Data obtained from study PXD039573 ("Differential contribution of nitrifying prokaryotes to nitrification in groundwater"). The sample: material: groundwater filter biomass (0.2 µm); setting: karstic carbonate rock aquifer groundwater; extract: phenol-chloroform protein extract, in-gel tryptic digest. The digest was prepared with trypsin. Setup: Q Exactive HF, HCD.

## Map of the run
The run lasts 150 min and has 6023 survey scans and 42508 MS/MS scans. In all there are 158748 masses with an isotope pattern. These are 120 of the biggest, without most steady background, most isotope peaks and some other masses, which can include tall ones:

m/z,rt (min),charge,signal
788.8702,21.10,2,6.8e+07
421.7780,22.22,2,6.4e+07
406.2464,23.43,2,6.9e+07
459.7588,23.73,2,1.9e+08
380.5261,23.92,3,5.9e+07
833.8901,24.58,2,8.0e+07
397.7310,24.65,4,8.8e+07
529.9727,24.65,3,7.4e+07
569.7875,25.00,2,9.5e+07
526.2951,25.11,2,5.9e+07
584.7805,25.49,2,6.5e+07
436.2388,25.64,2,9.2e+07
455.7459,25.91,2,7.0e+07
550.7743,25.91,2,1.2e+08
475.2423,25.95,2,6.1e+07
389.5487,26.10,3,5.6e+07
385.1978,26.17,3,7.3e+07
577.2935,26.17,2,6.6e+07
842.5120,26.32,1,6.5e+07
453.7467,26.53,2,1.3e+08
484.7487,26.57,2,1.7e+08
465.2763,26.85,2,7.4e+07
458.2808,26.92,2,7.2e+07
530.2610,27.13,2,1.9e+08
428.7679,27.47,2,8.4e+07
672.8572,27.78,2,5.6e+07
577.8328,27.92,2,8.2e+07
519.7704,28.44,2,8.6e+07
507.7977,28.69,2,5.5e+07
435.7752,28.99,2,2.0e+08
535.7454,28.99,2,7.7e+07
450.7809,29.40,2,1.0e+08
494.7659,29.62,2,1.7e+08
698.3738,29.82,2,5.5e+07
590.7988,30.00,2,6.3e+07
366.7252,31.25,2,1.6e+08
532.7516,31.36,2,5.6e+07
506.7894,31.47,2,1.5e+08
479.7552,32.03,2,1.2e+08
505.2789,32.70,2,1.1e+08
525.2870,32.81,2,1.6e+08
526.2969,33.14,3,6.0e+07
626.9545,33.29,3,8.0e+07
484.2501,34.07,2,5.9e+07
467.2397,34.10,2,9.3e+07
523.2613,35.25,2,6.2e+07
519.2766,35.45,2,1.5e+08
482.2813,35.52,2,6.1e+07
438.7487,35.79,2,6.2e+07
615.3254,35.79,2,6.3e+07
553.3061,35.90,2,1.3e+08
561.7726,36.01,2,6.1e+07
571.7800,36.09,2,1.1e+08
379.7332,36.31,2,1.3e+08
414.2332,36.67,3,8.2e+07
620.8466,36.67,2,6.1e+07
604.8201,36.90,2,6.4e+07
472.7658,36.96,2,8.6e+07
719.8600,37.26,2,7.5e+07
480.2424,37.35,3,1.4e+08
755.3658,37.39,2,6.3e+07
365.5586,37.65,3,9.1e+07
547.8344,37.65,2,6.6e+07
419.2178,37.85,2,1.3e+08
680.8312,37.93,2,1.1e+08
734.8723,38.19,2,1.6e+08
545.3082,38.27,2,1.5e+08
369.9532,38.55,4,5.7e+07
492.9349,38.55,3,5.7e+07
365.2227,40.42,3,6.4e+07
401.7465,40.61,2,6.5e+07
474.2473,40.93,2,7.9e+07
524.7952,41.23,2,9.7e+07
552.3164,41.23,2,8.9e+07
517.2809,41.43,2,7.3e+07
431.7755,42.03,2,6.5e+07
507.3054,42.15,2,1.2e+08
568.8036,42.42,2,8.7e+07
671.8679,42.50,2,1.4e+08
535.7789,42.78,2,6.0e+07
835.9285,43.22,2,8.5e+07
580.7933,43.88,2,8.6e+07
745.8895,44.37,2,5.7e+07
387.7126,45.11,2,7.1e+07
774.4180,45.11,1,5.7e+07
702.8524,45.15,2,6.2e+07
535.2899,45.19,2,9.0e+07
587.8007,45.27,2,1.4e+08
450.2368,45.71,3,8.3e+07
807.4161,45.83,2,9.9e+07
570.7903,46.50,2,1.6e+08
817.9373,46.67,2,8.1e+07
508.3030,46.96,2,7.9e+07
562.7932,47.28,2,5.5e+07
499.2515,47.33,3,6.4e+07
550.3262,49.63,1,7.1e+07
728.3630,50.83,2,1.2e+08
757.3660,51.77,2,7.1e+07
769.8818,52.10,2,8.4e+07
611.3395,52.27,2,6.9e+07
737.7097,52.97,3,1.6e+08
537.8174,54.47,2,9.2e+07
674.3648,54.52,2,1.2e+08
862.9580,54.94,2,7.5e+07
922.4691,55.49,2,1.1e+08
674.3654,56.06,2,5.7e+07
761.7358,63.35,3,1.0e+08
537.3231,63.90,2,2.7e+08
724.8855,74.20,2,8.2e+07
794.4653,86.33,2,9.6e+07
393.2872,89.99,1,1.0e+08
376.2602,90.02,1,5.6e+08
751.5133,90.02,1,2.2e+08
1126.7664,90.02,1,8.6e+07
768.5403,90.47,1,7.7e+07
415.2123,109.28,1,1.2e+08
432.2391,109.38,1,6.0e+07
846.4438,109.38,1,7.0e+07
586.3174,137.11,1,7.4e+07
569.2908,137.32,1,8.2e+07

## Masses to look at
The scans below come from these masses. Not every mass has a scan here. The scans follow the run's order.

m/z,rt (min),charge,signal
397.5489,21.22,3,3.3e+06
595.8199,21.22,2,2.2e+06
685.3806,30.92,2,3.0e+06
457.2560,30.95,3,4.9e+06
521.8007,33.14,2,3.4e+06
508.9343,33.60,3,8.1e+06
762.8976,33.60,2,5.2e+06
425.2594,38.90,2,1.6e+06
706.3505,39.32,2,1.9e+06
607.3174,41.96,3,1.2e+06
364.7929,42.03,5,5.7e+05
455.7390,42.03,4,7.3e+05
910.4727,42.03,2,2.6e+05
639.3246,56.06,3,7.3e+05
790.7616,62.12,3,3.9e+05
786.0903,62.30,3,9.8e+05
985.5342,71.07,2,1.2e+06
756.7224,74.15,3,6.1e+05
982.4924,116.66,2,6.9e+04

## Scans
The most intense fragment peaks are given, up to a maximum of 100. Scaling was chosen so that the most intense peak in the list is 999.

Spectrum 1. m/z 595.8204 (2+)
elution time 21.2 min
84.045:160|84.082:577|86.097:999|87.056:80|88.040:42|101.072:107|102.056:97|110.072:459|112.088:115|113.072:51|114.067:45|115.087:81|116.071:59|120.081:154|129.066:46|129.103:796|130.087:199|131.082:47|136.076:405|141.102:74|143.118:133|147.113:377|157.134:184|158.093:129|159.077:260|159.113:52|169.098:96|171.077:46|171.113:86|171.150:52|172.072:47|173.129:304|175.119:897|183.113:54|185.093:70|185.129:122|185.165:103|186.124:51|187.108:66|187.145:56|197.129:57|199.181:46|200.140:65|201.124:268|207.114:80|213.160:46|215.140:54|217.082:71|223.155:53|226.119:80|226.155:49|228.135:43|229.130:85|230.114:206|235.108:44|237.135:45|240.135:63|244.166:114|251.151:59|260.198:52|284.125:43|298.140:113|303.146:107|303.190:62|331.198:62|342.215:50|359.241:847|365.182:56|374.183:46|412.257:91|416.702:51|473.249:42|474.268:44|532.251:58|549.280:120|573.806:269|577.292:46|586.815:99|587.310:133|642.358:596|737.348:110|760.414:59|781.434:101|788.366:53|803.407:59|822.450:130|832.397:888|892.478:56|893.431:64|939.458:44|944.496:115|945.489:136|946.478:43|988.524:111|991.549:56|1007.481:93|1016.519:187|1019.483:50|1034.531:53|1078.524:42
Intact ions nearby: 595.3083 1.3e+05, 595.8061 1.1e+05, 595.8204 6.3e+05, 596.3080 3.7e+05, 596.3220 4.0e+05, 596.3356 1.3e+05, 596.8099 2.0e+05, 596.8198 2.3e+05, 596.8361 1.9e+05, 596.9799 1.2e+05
Suggested sequence: TGAYRPADLAR
Assignment confidence: probable
Alternative assignments: none
Fragment assignments: 175.119 = y1, 359.241 = y3, 474.268 = y4, 642.358 = y6, 159.077 = b2, 230.114 = b3, 549.280 = b5, 832.397 = b8, 416.702 = b8^2+, 945.489 = b9, 473.249 = b9^2+, 1016.519 = b10, 158.093 = y1-NH3, 229.130 = y2-NH3, 342.215 = y3-NH3, 781.434 = y7-NH3, 944.496 = y8-NH3, 532.251 = b5-NH3, 131.082 = a2, 988.524 = a10, 586.815 = precursor-H2O^2+, 587.310 = precursor-NH3^2+, 101.072 = int GA-CO, 129.066 = int GA, 141.102 = int PA-CO, 157.134 = int LA-CO, 169.098 = int PA, 185.129 = int LA, 207.114 = int AY-CO, 235.108 = int AY, 284.125 = int PAD, 86.097 = imm L/I, 88.040 = imm D, 112.088 = imm R-NH3, 136.076 = imm Y

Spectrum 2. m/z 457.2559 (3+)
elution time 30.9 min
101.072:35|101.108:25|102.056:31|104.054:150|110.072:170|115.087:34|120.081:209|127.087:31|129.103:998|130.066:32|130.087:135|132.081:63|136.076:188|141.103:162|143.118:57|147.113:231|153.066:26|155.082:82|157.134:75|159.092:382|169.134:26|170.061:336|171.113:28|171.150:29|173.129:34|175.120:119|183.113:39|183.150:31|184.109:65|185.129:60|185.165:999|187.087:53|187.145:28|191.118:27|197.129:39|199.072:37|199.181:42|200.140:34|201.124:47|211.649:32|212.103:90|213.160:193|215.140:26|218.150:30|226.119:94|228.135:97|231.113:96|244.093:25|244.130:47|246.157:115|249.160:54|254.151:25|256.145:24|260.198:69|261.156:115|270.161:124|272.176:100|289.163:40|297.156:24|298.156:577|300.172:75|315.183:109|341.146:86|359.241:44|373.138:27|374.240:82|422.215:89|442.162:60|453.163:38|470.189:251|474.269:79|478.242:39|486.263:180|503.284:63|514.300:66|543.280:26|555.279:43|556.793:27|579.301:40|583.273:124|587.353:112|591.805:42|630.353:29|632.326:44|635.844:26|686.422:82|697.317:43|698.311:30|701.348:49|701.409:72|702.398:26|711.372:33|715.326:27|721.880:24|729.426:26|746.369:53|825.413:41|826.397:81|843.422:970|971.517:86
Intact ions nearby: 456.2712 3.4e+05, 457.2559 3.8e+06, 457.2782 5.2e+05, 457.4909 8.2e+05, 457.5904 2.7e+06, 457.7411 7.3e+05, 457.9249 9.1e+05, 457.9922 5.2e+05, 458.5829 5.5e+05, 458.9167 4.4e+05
Suggested sequence: VLWKPNEEINK
Assignment confidence: confident
Alternative assignments: none
Fragment assignments: 147.113 = y1, 261.156 = y2, 374.240 = y3, 503.284 = y4, 632.326 = y5, 746.369 = y6, 843.422 = y7, 422.215 = y7^2+, 971.517 = y8, 486.263 = y8^2+, 579.301 = y9^2+, 635.844 = y10^2+, 213.160 = b2, 129.103 = y1-H2O, 130.087 = y1-NH3, 244.130 = y2-NH3, 825.413 = y7-H2O, 826.397 = y7-NH3, 185.165 = a2, 341.146 = int PNE, 373.138 = int NEE, 470.189 = int PNEE, 583.273 = int PNEEI, 697.317 = int PNEEIN, 101.108 = imm K, 102.056 = imm E, 159.092 = imm W

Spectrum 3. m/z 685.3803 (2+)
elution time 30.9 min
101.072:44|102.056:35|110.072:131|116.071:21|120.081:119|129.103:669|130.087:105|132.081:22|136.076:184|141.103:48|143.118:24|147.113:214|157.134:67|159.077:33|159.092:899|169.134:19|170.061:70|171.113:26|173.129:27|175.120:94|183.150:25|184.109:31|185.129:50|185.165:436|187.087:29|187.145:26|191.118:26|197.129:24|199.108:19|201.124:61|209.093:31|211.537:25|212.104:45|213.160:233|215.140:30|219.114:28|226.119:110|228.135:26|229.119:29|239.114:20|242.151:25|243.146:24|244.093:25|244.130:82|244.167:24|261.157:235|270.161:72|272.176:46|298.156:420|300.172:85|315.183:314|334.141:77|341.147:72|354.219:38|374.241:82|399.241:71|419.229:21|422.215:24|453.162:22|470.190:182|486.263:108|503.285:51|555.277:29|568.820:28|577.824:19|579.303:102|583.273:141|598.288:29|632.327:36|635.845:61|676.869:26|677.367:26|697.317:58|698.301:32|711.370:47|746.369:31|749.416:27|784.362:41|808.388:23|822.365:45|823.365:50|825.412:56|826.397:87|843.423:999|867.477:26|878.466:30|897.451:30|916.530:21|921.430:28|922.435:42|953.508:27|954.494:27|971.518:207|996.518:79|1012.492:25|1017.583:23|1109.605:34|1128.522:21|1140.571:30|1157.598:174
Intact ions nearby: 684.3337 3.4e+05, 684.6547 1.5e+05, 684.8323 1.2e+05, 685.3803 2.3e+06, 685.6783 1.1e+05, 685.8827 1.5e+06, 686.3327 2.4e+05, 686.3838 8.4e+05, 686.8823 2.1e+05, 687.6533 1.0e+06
The same neutral mass as scan 2, in a different charge state and at about the same time. Recurring here: scan 2's y5, y6, y7, y7^2+, y8, y8^2+, y9^2+ and y10^2+.
Suggested sequence: VLWKPNEEINK
Assignment confidence: confident
Alternative assignments: none
Fragment assignments: 147.113 = y1, 261.157 = y2, 374.241 = y3, 503.285 = y4, 632.327 = y5, 746.369 = y6, 843.423 = y7, 422.215 = y7^2+, 971.518 = y8, 486.263 = y8^2+, 1157.598 = y9, 579.303 = y9^2+, 635.845 = y10^2+, 213.160 = b2, 399.241 = b3, 867.477 = b7, 996.518 = b8, 1109.605 = b9, 129.103 = y1-H2O, 130.087 = y1-NH3, 243.146 = y2-H2O, 244.130 = y2-NH3, 825.412 = y7-H2O, 826.397 = y7-NH3, 953.508 = y8-H2O, 954.494 = y8-NH3, 1140.571 = y9-NH3, 185.165 = a2, 676.869 = precursor-NH3^2+, 184.109 = int PN-CO, 212.104 = int PN, 228.135 = int IN, 244.093 = int NE, 272.176 = int LW-CO, 300.172 = int LW, 315.183 = int WK, 341.147 = int PNE, 470.190 = int PNEE, 583.273 = int PNEEI, 697.317 = int PNEEIN, 102.056 = imm E, 159.092 = imm W, 677.367 = precursor-NH3^2+ iso1

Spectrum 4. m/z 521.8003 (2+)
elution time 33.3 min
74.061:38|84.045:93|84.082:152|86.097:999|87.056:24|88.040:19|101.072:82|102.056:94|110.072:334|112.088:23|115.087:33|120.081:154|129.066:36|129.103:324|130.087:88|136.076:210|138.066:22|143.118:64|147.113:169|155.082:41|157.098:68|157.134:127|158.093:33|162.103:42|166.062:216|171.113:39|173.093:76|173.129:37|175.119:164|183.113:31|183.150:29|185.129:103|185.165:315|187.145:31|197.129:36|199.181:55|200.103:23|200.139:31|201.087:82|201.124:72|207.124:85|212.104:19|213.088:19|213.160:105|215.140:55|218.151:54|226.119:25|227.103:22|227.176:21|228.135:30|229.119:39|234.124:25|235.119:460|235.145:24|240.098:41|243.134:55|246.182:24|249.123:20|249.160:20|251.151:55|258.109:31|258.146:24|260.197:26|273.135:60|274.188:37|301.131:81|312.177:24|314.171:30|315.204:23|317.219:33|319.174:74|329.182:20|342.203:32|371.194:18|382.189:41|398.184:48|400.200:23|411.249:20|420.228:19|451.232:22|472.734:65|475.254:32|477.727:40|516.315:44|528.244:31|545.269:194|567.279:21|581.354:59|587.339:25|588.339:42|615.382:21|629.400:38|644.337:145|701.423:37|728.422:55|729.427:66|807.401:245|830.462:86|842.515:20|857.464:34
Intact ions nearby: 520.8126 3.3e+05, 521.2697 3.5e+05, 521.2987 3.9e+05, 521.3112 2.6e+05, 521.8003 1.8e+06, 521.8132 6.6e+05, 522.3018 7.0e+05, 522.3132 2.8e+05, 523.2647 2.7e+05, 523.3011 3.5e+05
Suggested sequence: LAEFGLVHR as its M+1 isotope
Assignment confidence: likely
Alternative assignments: none
Fragment assignments: 175.119 = y1, 312.177 = y2, 411.249 = y3, 581.354 = y5, 728.422 = y6, 857.464 = y7, 185.129 = b2, 314.171 = b3, 158.093 = y1-NH3, 420.228 = y7-H2O^2+, 157.134 = a2, 84.045 = imm E-H2O, 86.097 = imm L/I, 102.056 = imm E, 110.072 = imm H, 112.088 = imm R-NH3, 120.081 = imm F, 729.427 = y6 iso1

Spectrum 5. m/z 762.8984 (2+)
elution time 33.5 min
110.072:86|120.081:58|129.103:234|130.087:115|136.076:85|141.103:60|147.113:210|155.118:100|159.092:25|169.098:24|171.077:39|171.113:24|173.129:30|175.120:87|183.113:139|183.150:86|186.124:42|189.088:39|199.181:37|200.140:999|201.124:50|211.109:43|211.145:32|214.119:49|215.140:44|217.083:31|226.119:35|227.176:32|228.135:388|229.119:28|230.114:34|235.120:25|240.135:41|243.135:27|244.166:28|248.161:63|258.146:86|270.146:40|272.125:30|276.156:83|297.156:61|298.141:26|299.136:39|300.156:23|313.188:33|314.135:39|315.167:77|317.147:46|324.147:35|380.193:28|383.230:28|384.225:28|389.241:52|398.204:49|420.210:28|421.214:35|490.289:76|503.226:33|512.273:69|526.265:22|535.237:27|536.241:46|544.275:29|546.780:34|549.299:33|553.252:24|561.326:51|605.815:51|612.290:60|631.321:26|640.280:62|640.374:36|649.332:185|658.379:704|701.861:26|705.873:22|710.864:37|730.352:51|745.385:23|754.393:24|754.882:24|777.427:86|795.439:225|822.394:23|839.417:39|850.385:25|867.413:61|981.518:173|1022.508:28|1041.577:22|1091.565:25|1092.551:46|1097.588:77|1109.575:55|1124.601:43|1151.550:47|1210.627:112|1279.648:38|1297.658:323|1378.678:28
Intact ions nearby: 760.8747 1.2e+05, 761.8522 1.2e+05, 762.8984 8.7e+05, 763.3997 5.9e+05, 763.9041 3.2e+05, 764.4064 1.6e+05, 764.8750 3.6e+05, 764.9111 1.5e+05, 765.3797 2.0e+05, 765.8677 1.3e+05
Suggested sequence: NISTQWHPATLEK
Assignment confidence: confident
Alternative assignments: none
Fragment assignments: 147.113 = y1, 276.156 = y2, 389.241 = y3, 490.289 = y4, 561.326 = y5, 658.379 = y6, 795.439 = y7, 981.518 = y8, 1109.575 = y9, 1210.627 = y10, 605.815 = y10^2+, 1297.658 = y11, 649.332 = y11^2+, 705.873 = y12^2+, 228.135 = b2, 315.167 = b3, 544.275 = b5, 730.352 = b6, 867.413 = b7, 1378.678 = b12, 129.103 = y1-H2O, 130.087 = y1-NH3, 258.146 = y2-H2O, 640.374 = y6-H2O, 777.427 = y7-H2O, 1091.565 = y9-H2O, 1092.551 = y9-NH3, 546.780 = y9-NH3^2+, 1279.648 = y11-H2O, 211.109 = b2-NH3, 297.156 = b3-H2O, 298.141 = b3-NH3, 398.204 = b4-H2O, 526.265 = b5-H2O, 850.385 = b7-NH3, 200.140 = a2, 839.417 = a7, 141.103 = int PA-CO, 169.098 = int PA, 171.077 = int ST-H2O, 173.129 = int IS-CO, 183.113 = int IS-H2O, 189.088 = int ST, 201.124 = int IS, 215.140 = int TL, 230.114 = int TQ, 235.120 = int HP, 243.135 = int LE, 270.146 = int PAT, 299.136 = int STQ-H2O, 317.147 = int STQ, 324.147 = int WH, 383.230 = int PATL, 503.226 = int STQW, 512.273 = int PATLE, 553.252 = int TQWH, 110.072 = imm H, 159.092 = imm W

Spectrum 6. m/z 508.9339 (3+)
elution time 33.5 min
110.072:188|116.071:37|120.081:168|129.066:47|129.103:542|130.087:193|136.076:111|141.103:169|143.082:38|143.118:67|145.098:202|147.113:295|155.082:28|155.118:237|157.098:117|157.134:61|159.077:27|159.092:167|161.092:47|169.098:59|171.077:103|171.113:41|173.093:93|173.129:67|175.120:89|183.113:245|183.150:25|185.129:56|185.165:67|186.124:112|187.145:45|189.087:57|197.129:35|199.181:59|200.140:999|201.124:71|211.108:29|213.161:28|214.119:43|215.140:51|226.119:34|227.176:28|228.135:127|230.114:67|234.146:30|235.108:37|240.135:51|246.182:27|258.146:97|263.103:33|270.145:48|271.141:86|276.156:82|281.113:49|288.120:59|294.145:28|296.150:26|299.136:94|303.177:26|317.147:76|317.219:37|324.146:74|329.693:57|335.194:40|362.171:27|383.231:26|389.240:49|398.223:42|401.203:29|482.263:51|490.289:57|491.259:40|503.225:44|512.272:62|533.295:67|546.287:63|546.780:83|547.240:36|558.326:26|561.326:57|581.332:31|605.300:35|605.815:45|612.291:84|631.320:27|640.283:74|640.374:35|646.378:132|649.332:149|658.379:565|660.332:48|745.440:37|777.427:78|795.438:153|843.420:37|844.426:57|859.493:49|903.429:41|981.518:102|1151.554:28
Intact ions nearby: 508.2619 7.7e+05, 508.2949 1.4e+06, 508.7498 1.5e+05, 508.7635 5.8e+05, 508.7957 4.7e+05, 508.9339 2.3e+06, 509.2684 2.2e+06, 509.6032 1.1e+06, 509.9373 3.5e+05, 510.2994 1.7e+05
Same neutral mass as scan 5, at another charge and at about the same time. The peaks in common include scan 5's y3, y4, y5, y6, y7, y8, y10^2+ and y11^2+.
Suggested sequence: NISTQWHPATLEK
Assignment confidence: confident
Alternative assignments: none
Fragment assignments: 147.113 = y1, 276.156 = y2, 389.240 = y3, 490.289 = y4, 561.326 = y5, 658.379 = y6, 329.693 = y6^2+, 795.438 = y7, 398.223 = y7^2+, 981.518 = y8, 491.259 = y8^2+, 605.815 = y10^2+, 649.332 = y11^2+, 228.135 = b2, 129.103 = y1-H2O, 130.087 = y1-NH3, 258.146 = y2-H2O, 640.374 = y6-H2O, 777.427 = y7-H2O, 546.287 = y9-H2O^2+, 546.780 = y9-NH3^2+, 211.108 = b2-NH3, 200.140 = a2, 141.103 = int PA-CO, 145.098 = int AT-CO, 155.082 = int AT-H2O, 161.092 = int ST-CO, 169.098 = int PA, 171.077 = int ST-H2O, 173.093 = int AT, 173.129 = int IS-CO, 183.113 = int IS-H2O, 187.145 = int TL-CO, 189.087 = int ST, 197.129 = int TL-H2O, 201.124 = int IS, 215.140 = int TL, 230.114 = int TQ, 270.145 = int PAT, 296.150 = int WH-CO, 299.136 = int STQ-H2O, 317.147 = int STQ, 324.146 = int WH, 383.231 = int PATL, 503.225 = int STQW, 512.272 = int PATLE, 110.072 = imm H, 159.092 = imm W

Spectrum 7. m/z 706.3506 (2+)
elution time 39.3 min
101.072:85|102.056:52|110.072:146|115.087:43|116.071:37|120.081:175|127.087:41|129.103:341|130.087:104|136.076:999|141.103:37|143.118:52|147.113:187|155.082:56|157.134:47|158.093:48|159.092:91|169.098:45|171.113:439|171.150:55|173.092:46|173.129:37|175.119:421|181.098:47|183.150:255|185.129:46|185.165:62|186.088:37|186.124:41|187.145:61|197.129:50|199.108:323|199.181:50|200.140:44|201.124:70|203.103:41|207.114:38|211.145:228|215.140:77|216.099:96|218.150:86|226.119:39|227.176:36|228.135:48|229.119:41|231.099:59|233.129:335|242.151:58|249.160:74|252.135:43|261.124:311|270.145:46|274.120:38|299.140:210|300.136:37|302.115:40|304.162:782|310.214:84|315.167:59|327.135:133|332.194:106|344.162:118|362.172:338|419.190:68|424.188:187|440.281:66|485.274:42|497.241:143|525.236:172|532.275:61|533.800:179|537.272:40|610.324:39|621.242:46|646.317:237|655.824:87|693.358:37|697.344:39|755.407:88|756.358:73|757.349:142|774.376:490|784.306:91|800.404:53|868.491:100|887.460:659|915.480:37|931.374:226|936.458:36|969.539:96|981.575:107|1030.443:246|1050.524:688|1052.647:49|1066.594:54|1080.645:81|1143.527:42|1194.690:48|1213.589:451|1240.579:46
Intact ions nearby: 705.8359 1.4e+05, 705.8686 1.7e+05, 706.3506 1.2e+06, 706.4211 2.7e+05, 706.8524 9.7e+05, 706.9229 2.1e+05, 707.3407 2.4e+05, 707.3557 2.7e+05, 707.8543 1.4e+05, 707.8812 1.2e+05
Suggested sequence: TPYYIQNLDER
Assignment confidence: confident
Alternative assignments: none
Fragment assignments: 175.119 = y1, 304.162 = y2, 419.190 = y3, 532.275 = y4, 646.317 = y5, 774.376 = y6, 887.460 = y7, 1050.524 = y8, 1213.589 = y9, 655.824 = y10^2+, 199.108 = b2, 362.172 = b3, 525.236 = b4, 158.093 = y1-NH3, 756.358 = y6-H2O, 757.349 = y6-NH3, 181.098 = b2-H2O, 344.162 = b3-H2O, 171.113 = a2, 497.241 = a4, 697.344 = precursor-H2O^2+, 200.140 = int NL-CO, 201.124 = int LD-CO, 228.135 = int NL, 229.119 = int LD, 233.129 = int PY-CO, 242.151 = int IQ, 261.124 = int PY, 299.140 = int YY-CO, 327.135 = int YY, 424.188 = int PYY, 537.272 = int PYYI, 101.072 = imm Q, 102.056 = imm E, 136.076 = imm Y

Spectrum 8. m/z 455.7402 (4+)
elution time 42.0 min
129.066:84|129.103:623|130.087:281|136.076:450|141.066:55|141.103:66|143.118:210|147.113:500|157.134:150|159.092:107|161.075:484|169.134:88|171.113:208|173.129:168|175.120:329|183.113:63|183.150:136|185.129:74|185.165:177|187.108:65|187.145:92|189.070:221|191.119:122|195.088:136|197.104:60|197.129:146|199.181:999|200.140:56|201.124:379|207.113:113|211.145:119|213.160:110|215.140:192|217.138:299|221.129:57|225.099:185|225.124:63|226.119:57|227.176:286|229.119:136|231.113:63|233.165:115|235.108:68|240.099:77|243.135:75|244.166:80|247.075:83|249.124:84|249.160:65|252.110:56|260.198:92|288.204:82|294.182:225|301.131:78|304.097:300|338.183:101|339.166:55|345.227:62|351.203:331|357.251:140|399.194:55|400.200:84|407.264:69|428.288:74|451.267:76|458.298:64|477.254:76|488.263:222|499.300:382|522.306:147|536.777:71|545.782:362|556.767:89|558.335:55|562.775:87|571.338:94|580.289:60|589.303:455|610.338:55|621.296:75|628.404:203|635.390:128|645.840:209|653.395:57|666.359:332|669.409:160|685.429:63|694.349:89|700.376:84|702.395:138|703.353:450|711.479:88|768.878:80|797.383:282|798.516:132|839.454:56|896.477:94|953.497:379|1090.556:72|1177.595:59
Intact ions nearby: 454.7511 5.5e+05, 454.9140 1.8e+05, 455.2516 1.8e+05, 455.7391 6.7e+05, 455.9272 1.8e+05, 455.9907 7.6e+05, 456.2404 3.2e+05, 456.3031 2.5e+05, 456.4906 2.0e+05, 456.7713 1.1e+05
Suggested sequence: ILGMDLSHGGHLTHGFK
Assignment confidence: confident
Alternative assignments: none
Fragment assignments: 147.113 = y1, 294.182 = y2, 351.203 = y3, 488.263 = y4, 702.395 = y6, 839.454 = y7, 896.477 = y8, 953.497 = y9, 477.254 = y9^2+, 1090.556 = y10, 545.782 = y10^2+, 1177.595 = y11, 645.840 = y12^2+, 703.353 = y13^2+, 768.878 = y14^2+, 797.383 = y15^2+, 399.194 = y15^4+, 227.176 = b2, 129.103 = y1-H2O, 130.087 = y1-NH3, 536.777 = y10-H2O^2+, 580.289 = y11-H2O^2+, 694.349 = y13-H2O^2+, 199.181 = a2, 252.110 = int HGG, 304.097 = int GMD, 338.183 = int LSH

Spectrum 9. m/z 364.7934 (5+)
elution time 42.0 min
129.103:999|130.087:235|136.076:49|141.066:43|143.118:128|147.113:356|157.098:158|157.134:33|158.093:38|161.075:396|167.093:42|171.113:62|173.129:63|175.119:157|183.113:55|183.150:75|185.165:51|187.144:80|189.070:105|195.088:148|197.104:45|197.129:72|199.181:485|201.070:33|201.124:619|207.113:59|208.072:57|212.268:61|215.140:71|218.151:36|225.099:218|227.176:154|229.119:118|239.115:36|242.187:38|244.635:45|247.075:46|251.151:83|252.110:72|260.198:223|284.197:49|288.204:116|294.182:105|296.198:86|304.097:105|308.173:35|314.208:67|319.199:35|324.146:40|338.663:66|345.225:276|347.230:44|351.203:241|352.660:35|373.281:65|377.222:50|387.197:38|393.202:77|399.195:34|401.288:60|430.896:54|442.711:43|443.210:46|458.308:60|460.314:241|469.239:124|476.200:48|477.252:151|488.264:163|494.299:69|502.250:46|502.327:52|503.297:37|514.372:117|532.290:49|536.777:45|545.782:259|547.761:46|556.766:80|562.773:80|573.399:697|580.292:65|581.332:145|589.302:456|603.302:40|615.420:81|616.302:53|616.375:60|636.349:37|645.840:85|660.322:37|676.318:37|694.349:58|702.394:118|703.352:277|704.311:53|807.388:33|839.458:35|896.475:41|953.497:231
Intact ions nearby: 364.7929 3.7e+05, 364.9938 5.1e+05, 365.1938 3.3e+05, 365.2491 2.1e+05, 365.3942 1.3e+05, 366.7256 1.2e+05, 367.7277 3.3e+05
The same neutral mass as scan 8, in a different charge state and at about the same time. Recurring here: that scan's y6, y7, y8, y9, y9^2+, y10^2+, y12^2+ and y13^2+.
Suggested sequence: ILGMDLSHGGHLTHGFK
Assignment confidence: confident
Alternative assignments: none
Fragment assignments: 147.113 = y1, 294.182 = y2, 351.203 = y3, 488.264 = y4, 244.635 = y4^2+, 702.394 = y6, 839.458 = y7, 896.475 = y8, 953.497 = y9, 477.252 = y9^2+, 545.782 = y10^2+, 393.202 = y11^3+, 645.840 = y12^2+, 430.896 = y12^3+, 703.352 = y13^2+, 469.239 = y13^3+, 227.176 = b2, 284.197 = b3, 129.103 = y1-H2O, 130.087 = y1-NH3, 536.777 = y10-H2O^2+, 580.292 = y11-H2O^2+, 694.349 = y13-H2O^2+, 199.181 = a2, 252.110 = int HGG, 304.097 = int GMD, 308.173 = int GHL

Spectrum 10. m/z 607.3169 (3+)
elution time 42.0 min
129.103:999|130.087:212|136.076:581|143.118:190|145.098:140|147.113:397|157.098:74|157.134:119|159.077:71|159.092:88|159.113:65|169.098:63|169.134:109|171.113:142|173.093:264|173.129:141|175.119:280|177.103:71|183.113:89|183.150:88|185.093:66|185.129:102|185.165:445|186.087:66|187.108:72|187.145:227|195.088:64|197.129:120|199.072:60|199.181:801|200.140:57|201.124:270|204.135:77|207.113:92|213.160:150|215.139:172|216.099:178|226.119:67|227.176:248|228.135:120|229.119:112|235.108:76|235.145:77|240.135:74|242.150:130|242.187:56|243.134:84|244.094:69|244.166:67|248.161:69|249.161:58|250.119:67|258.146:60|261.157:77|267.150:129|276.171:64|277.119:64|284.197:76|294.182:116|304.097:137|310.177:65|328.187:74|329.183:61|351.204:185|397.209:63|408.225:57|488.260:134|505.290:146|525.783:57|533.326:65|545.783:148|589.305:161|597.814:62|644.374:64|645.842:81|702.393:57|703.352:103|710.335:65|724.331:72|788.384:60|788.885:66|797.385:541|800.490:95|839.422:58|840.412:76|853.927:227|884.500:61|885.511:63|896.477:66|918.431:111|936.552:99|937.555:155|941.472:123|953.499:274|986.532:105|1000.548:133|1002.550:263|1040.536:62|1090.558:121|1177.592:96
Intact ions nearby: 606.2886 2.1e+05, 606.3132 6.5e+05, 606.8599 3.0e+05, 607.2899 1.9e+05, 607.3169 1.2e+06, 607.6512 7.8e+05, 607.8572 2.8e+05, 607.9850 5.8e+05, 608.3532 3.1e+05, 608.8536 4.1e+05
The same neutral mass as scan 9, in a different charge state and at about the same time. Recurring here: that scan's y3, y4, y6, y8, y9, y10^2+, y12^2+ and y13^2+.
Suggested sequence: ILGMDLSHGGHLTHGFK
Assignment confidence: confident
Alternative assignments: none
Fragment assignments: 147.113 = y1, 294.182 = y2, 351.204 = y3, 488.260 = y4, 589.305 = y5, 702.393 = y6, 896.477 = y8, 953.499 = y9, 1090.558 = y10, 545.783 = y10^2+, 1177.592 = y11, 645.842 = y12^2+, 703.352 = y13^2+, 797.385 = y15^2+, 853.927 = y16^2+, 227.176 = b2, 284.197 = b3, 129.103 = y1-H2O, 130.087 = y1-NH3, 276.171 = y2-H2O, 788.384 = y15-H2O^2+, 199.181 = a2, 304.097 = int GMD, 788.885 = y15-H2O^2+ iso1

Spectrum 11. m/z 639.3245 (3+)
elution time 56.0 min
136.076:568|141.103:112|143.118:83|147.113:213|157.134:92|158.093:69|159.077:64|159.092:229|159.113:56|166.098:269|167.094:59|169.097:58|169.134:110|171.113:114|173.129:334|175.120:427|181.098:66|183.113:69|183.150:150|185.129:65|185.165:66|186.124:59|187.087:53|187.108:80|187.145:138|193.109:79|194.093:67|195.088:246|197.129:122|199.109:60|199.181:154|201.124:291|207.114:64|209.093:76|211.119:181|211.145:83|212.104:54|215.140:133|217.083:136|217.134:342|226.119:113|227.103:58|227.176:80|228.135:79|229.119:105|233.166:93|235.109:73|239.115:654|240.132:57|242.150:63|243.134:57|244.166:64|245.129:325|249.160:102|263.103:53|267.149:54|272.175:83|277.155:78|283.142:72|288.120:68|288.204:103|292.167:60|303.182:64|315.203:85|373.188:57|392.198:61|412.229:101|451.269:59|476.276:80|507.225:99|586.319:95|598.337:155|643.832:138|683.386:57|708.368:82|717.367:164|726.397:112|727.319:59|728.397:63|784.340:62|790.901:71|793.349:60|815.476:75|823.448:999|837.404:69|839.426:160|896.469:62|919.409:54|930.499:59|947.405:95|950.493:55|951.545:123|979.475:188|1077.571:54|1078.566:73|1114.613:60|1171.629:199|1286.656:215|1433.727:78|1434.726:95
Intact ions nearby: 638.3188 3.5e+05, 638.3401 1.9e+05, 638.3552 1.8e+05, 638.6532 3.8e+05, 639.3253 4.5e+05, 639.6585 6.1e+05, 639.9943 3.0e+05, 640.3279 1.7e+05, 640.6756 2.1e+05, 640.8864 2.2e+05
Suggested sequence: HTPFFN(deam)GYKPQFYIR
Assignment confidence: confident
Alternative assignments: none
Fragment assignments: 175.120 = y1, 288.204 = y2, 451.269 = y3, 598.337 = y4, 726.397 = y5, 823.448 = y6, 412.229 = y6^2+, 951.545 = y7, 476.276 = y7^2+, 1114.613 = y8, 1171.629 = y9, 586.319 = y9^2+, 1286.656 = y10, 643.832 = y10^2+, 1433.727 = y11, 717.367 = y11^2+, 790.901 = y12^2+, 839.426 = y13^2+, 239.115 = b2, 158.093 = y1-NH3, 727.319 = b6-H2O, 784.340 = b7-H2O, 947.405 = b8-H2O, 211.119 = a2, 373.188 = int PQF, 392.198 = int PFF, 507.225 = int PFFN(deam), 136.076 = imm Y, 1434.726 = y11 iso1

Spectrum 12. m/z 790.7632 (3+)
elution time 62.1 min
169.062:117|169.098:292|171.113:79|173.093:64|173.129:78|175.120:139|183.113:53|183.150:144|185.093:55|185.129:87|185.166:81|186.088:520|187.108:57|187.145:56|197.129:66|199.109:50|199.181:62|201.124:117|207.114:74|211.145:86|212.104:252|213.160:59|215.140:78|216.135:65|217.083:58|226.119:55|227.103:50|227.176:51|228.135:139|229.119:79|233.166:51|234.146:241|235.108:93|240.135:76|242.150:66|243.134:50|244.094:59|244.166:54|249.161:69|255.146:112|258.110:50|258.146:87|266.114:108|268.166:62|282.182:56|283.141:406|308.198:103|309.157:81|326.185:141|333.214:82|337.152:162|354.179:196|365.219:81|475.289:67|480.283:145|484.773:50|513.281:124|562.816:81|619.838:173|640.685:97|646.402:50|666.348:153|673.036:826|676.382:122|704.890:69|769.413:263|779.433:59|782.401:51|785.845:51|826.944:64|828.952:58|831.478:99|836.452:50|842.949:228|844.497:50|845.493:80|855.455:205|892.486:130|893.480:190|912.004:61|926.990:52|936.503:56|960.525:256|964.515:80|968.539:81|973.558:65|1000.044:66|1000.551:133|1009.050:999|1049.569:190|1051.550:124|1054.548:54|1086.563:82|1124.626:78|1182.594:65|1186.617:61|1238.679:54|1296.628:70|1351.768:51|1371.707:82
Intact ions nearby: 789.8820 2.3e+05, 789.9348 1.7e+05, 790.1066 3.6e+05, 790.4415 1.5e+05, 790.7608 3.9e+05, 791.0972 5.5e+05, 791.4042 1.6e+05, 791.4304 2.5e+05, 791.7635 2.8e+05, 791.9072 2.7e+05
Suggested sequence: unassigned

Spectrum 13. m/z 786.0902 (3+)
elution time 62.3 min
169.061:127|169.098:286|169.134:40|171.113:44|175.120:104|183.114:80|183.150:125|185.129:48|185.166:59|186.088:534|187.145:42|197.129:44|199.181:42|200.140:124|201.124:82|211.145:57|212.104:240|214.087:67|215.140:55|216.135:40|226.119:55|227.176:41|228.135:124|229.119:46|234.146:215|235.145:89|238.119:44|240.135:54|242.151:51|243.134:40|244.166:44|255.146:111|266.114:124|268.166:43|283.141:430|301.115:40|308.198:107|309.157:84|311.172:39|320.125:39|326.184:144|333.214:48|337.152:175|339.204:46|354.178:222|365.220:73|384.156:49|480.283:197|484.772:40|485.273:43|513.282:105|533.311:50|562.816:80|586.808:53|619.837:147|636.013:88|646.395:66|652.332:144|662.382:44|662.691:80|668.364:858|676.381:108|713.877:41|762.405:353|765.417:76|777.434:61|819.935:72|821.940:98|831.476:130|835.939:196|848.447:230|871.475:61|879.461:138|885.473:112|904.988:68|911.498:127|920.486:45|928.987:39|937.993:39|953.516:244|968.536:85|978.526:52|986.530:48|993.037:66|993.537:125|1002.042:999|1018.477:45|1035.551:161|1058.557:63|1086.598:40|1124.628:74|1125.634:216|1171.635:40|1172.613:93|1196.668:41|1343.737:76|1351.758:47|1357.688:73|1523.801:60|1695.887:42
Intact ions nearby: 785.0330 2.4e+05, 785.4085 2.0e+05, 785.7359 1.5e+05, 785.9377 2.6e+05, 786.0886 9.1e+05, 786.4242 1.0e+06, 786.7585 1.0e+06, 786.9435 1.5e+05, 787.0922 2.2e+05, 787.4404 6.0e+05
Suggested sequence: ANPAPPIGPALGQHGVNIGDFVSK
Assignment confidence: confident
Alternative assignments: none
Fragment assignments: 234.146 = y2, 333.214 = y3, 480.283 = y4, 652.332 = y6, 765.417 = y7, 879.461 = y8, 978.526 = y9, 1035.551 = y10, 1172.613 = y11, 586.808 = y11^2+, 1357.688 = y13, 819.935 = y16^2+, 1695.887 = y17, 848.447 = y17^2+, 904.988 = y18^2+, 953.516 = y19^2+, 1002.042 = y20^2+, 186.088 = b2, 283.141 = b3, 354.178 = b4, 216.135 = y2-H2O, 1523.801 = y15-H2O, 762.405 = y15-H2O^2+, 993.037 = y20-H2O^2+, 993.537 = y20-NH3^2+, 169.061 = b2-NH3, 266.114 = b3-NH3, 337.152 = b4-NH3, 255.146 = a3, 326.184 = a4, 169.098 = int PA, 171.113 = int IG, 183.150 = int PI-CO, 185.129 = int AL, 200.140 = int NI-CO, 211.145 = int PI, 212.104 = int NP, 226.119 = int GPA, 228.135 = int NI, 242.151 = int ALG, 268.166 = int PIG, 308.198 = int PPI, 320.125 = int GDF, 339.204 = int IGPA, 365.220 = int PPIG, 533.311 = int PAPPIG

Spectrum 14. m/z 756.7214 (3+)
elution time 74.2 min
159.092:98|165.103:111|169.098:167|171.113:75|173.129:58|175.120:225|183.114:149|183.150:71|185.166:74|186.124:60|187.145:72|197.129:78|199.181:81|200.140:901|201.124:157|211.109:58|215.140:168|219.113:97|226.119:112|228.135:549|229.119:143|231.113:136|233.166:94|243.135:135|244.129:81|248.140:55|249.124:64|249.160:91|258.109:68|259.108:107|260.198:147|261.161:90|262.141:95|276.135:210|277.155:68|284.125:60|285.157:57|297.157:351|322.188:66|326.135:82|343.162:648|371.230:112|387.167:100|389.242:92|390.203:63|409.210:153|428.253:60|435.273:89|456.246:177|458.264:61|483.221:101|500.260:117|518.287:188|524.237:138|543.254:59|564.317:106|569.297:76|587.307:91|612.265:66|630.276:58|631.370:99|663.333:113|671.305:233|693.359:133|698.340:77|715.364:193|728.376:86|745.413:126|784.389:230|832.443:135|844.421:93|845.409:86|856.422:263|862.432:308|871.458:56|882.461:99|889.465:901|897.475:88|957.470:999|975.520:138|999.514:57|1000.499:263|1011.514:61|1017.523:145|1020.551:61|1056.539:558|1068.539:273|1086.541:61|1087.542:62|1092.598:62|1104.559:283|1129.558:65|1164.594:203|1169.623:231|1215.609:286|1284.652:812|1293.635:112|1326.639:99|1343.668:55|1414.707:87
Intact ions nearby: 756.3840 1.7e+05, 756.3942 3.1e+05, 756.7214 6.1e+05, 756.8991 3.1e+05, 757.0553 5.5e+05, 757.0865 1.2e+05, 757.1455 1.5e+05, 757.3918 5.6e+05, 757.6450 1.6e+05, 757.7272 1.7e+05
Suggested sequence: unknown

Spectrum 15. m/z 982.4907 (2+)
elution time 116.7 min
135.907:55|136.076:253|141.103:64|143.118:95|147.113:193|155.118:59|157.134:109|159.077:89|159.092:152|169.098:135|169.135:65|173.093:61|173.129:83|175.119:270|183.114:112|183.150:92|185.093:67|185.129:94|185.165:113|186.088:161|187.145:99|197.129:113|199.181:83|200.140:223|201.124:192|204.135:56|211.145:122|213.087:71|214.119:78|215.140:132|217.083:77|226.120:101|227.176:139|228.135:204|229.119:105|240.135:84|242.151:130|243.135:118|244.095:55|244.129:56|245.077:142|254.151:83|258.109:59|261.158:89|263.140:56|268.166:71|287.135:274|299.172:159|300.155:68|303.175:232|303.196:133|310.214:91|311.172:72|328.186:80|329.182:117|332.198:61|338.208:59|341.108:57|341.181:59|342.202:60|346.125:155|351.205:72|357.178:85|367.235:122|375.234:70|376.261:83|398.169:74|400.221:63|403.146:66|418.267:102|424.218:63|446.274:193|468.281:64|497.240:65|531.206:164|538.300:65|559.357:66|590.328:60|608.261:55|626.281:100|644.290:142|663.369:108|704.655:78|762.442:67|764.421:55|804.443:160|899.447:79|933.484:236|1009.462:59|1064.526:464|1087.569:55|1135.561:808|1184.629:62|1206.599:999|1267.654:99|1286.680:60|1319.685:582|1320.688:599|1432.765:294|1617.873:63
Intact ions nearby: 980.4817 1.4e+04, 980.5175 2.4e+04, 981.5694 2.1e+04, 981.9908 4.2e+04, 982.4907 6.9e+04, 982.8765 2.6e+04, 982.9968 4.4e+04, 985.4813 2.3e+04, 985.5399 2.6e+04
Suggested sequence: no peptide assigned

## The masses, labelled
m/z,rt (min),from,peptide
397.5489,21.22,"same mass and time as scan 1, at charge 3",TGAYRPADLAR
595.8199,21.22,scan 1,TGAYRPADLAR
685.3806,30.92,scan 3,VLWKPNEEINK
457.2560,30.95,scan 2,VLWKPNEEINK
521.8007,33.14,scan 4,LAEFGLVHR as its M+1 isotope (uncertain)
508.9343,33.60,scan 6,NISTQWHPATLEK
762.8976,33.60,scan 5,NISTQWHPATLEK
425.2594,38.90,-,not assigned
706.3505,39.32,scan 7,TPYYIQNLDER
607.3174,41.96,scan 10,ILGMDLSHGGHLTHGFK
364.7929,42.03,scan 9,ILGMDLSHGGHLTHGFK
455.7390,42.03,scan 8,ILGMDLSHGGHLTHGFK
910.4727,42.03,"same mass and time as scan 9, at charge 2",ILGMDLSHGGHLTHGFK
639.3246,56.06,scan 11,HTPFFN(deam)GYKPQFYIR
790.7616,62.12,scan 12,not assigned
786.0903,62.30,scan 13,ANPAPPIGPALGQHGVNIGDFVSK
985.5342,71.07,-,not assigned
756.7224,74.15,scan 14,not assigned
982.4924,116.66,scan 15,not assigned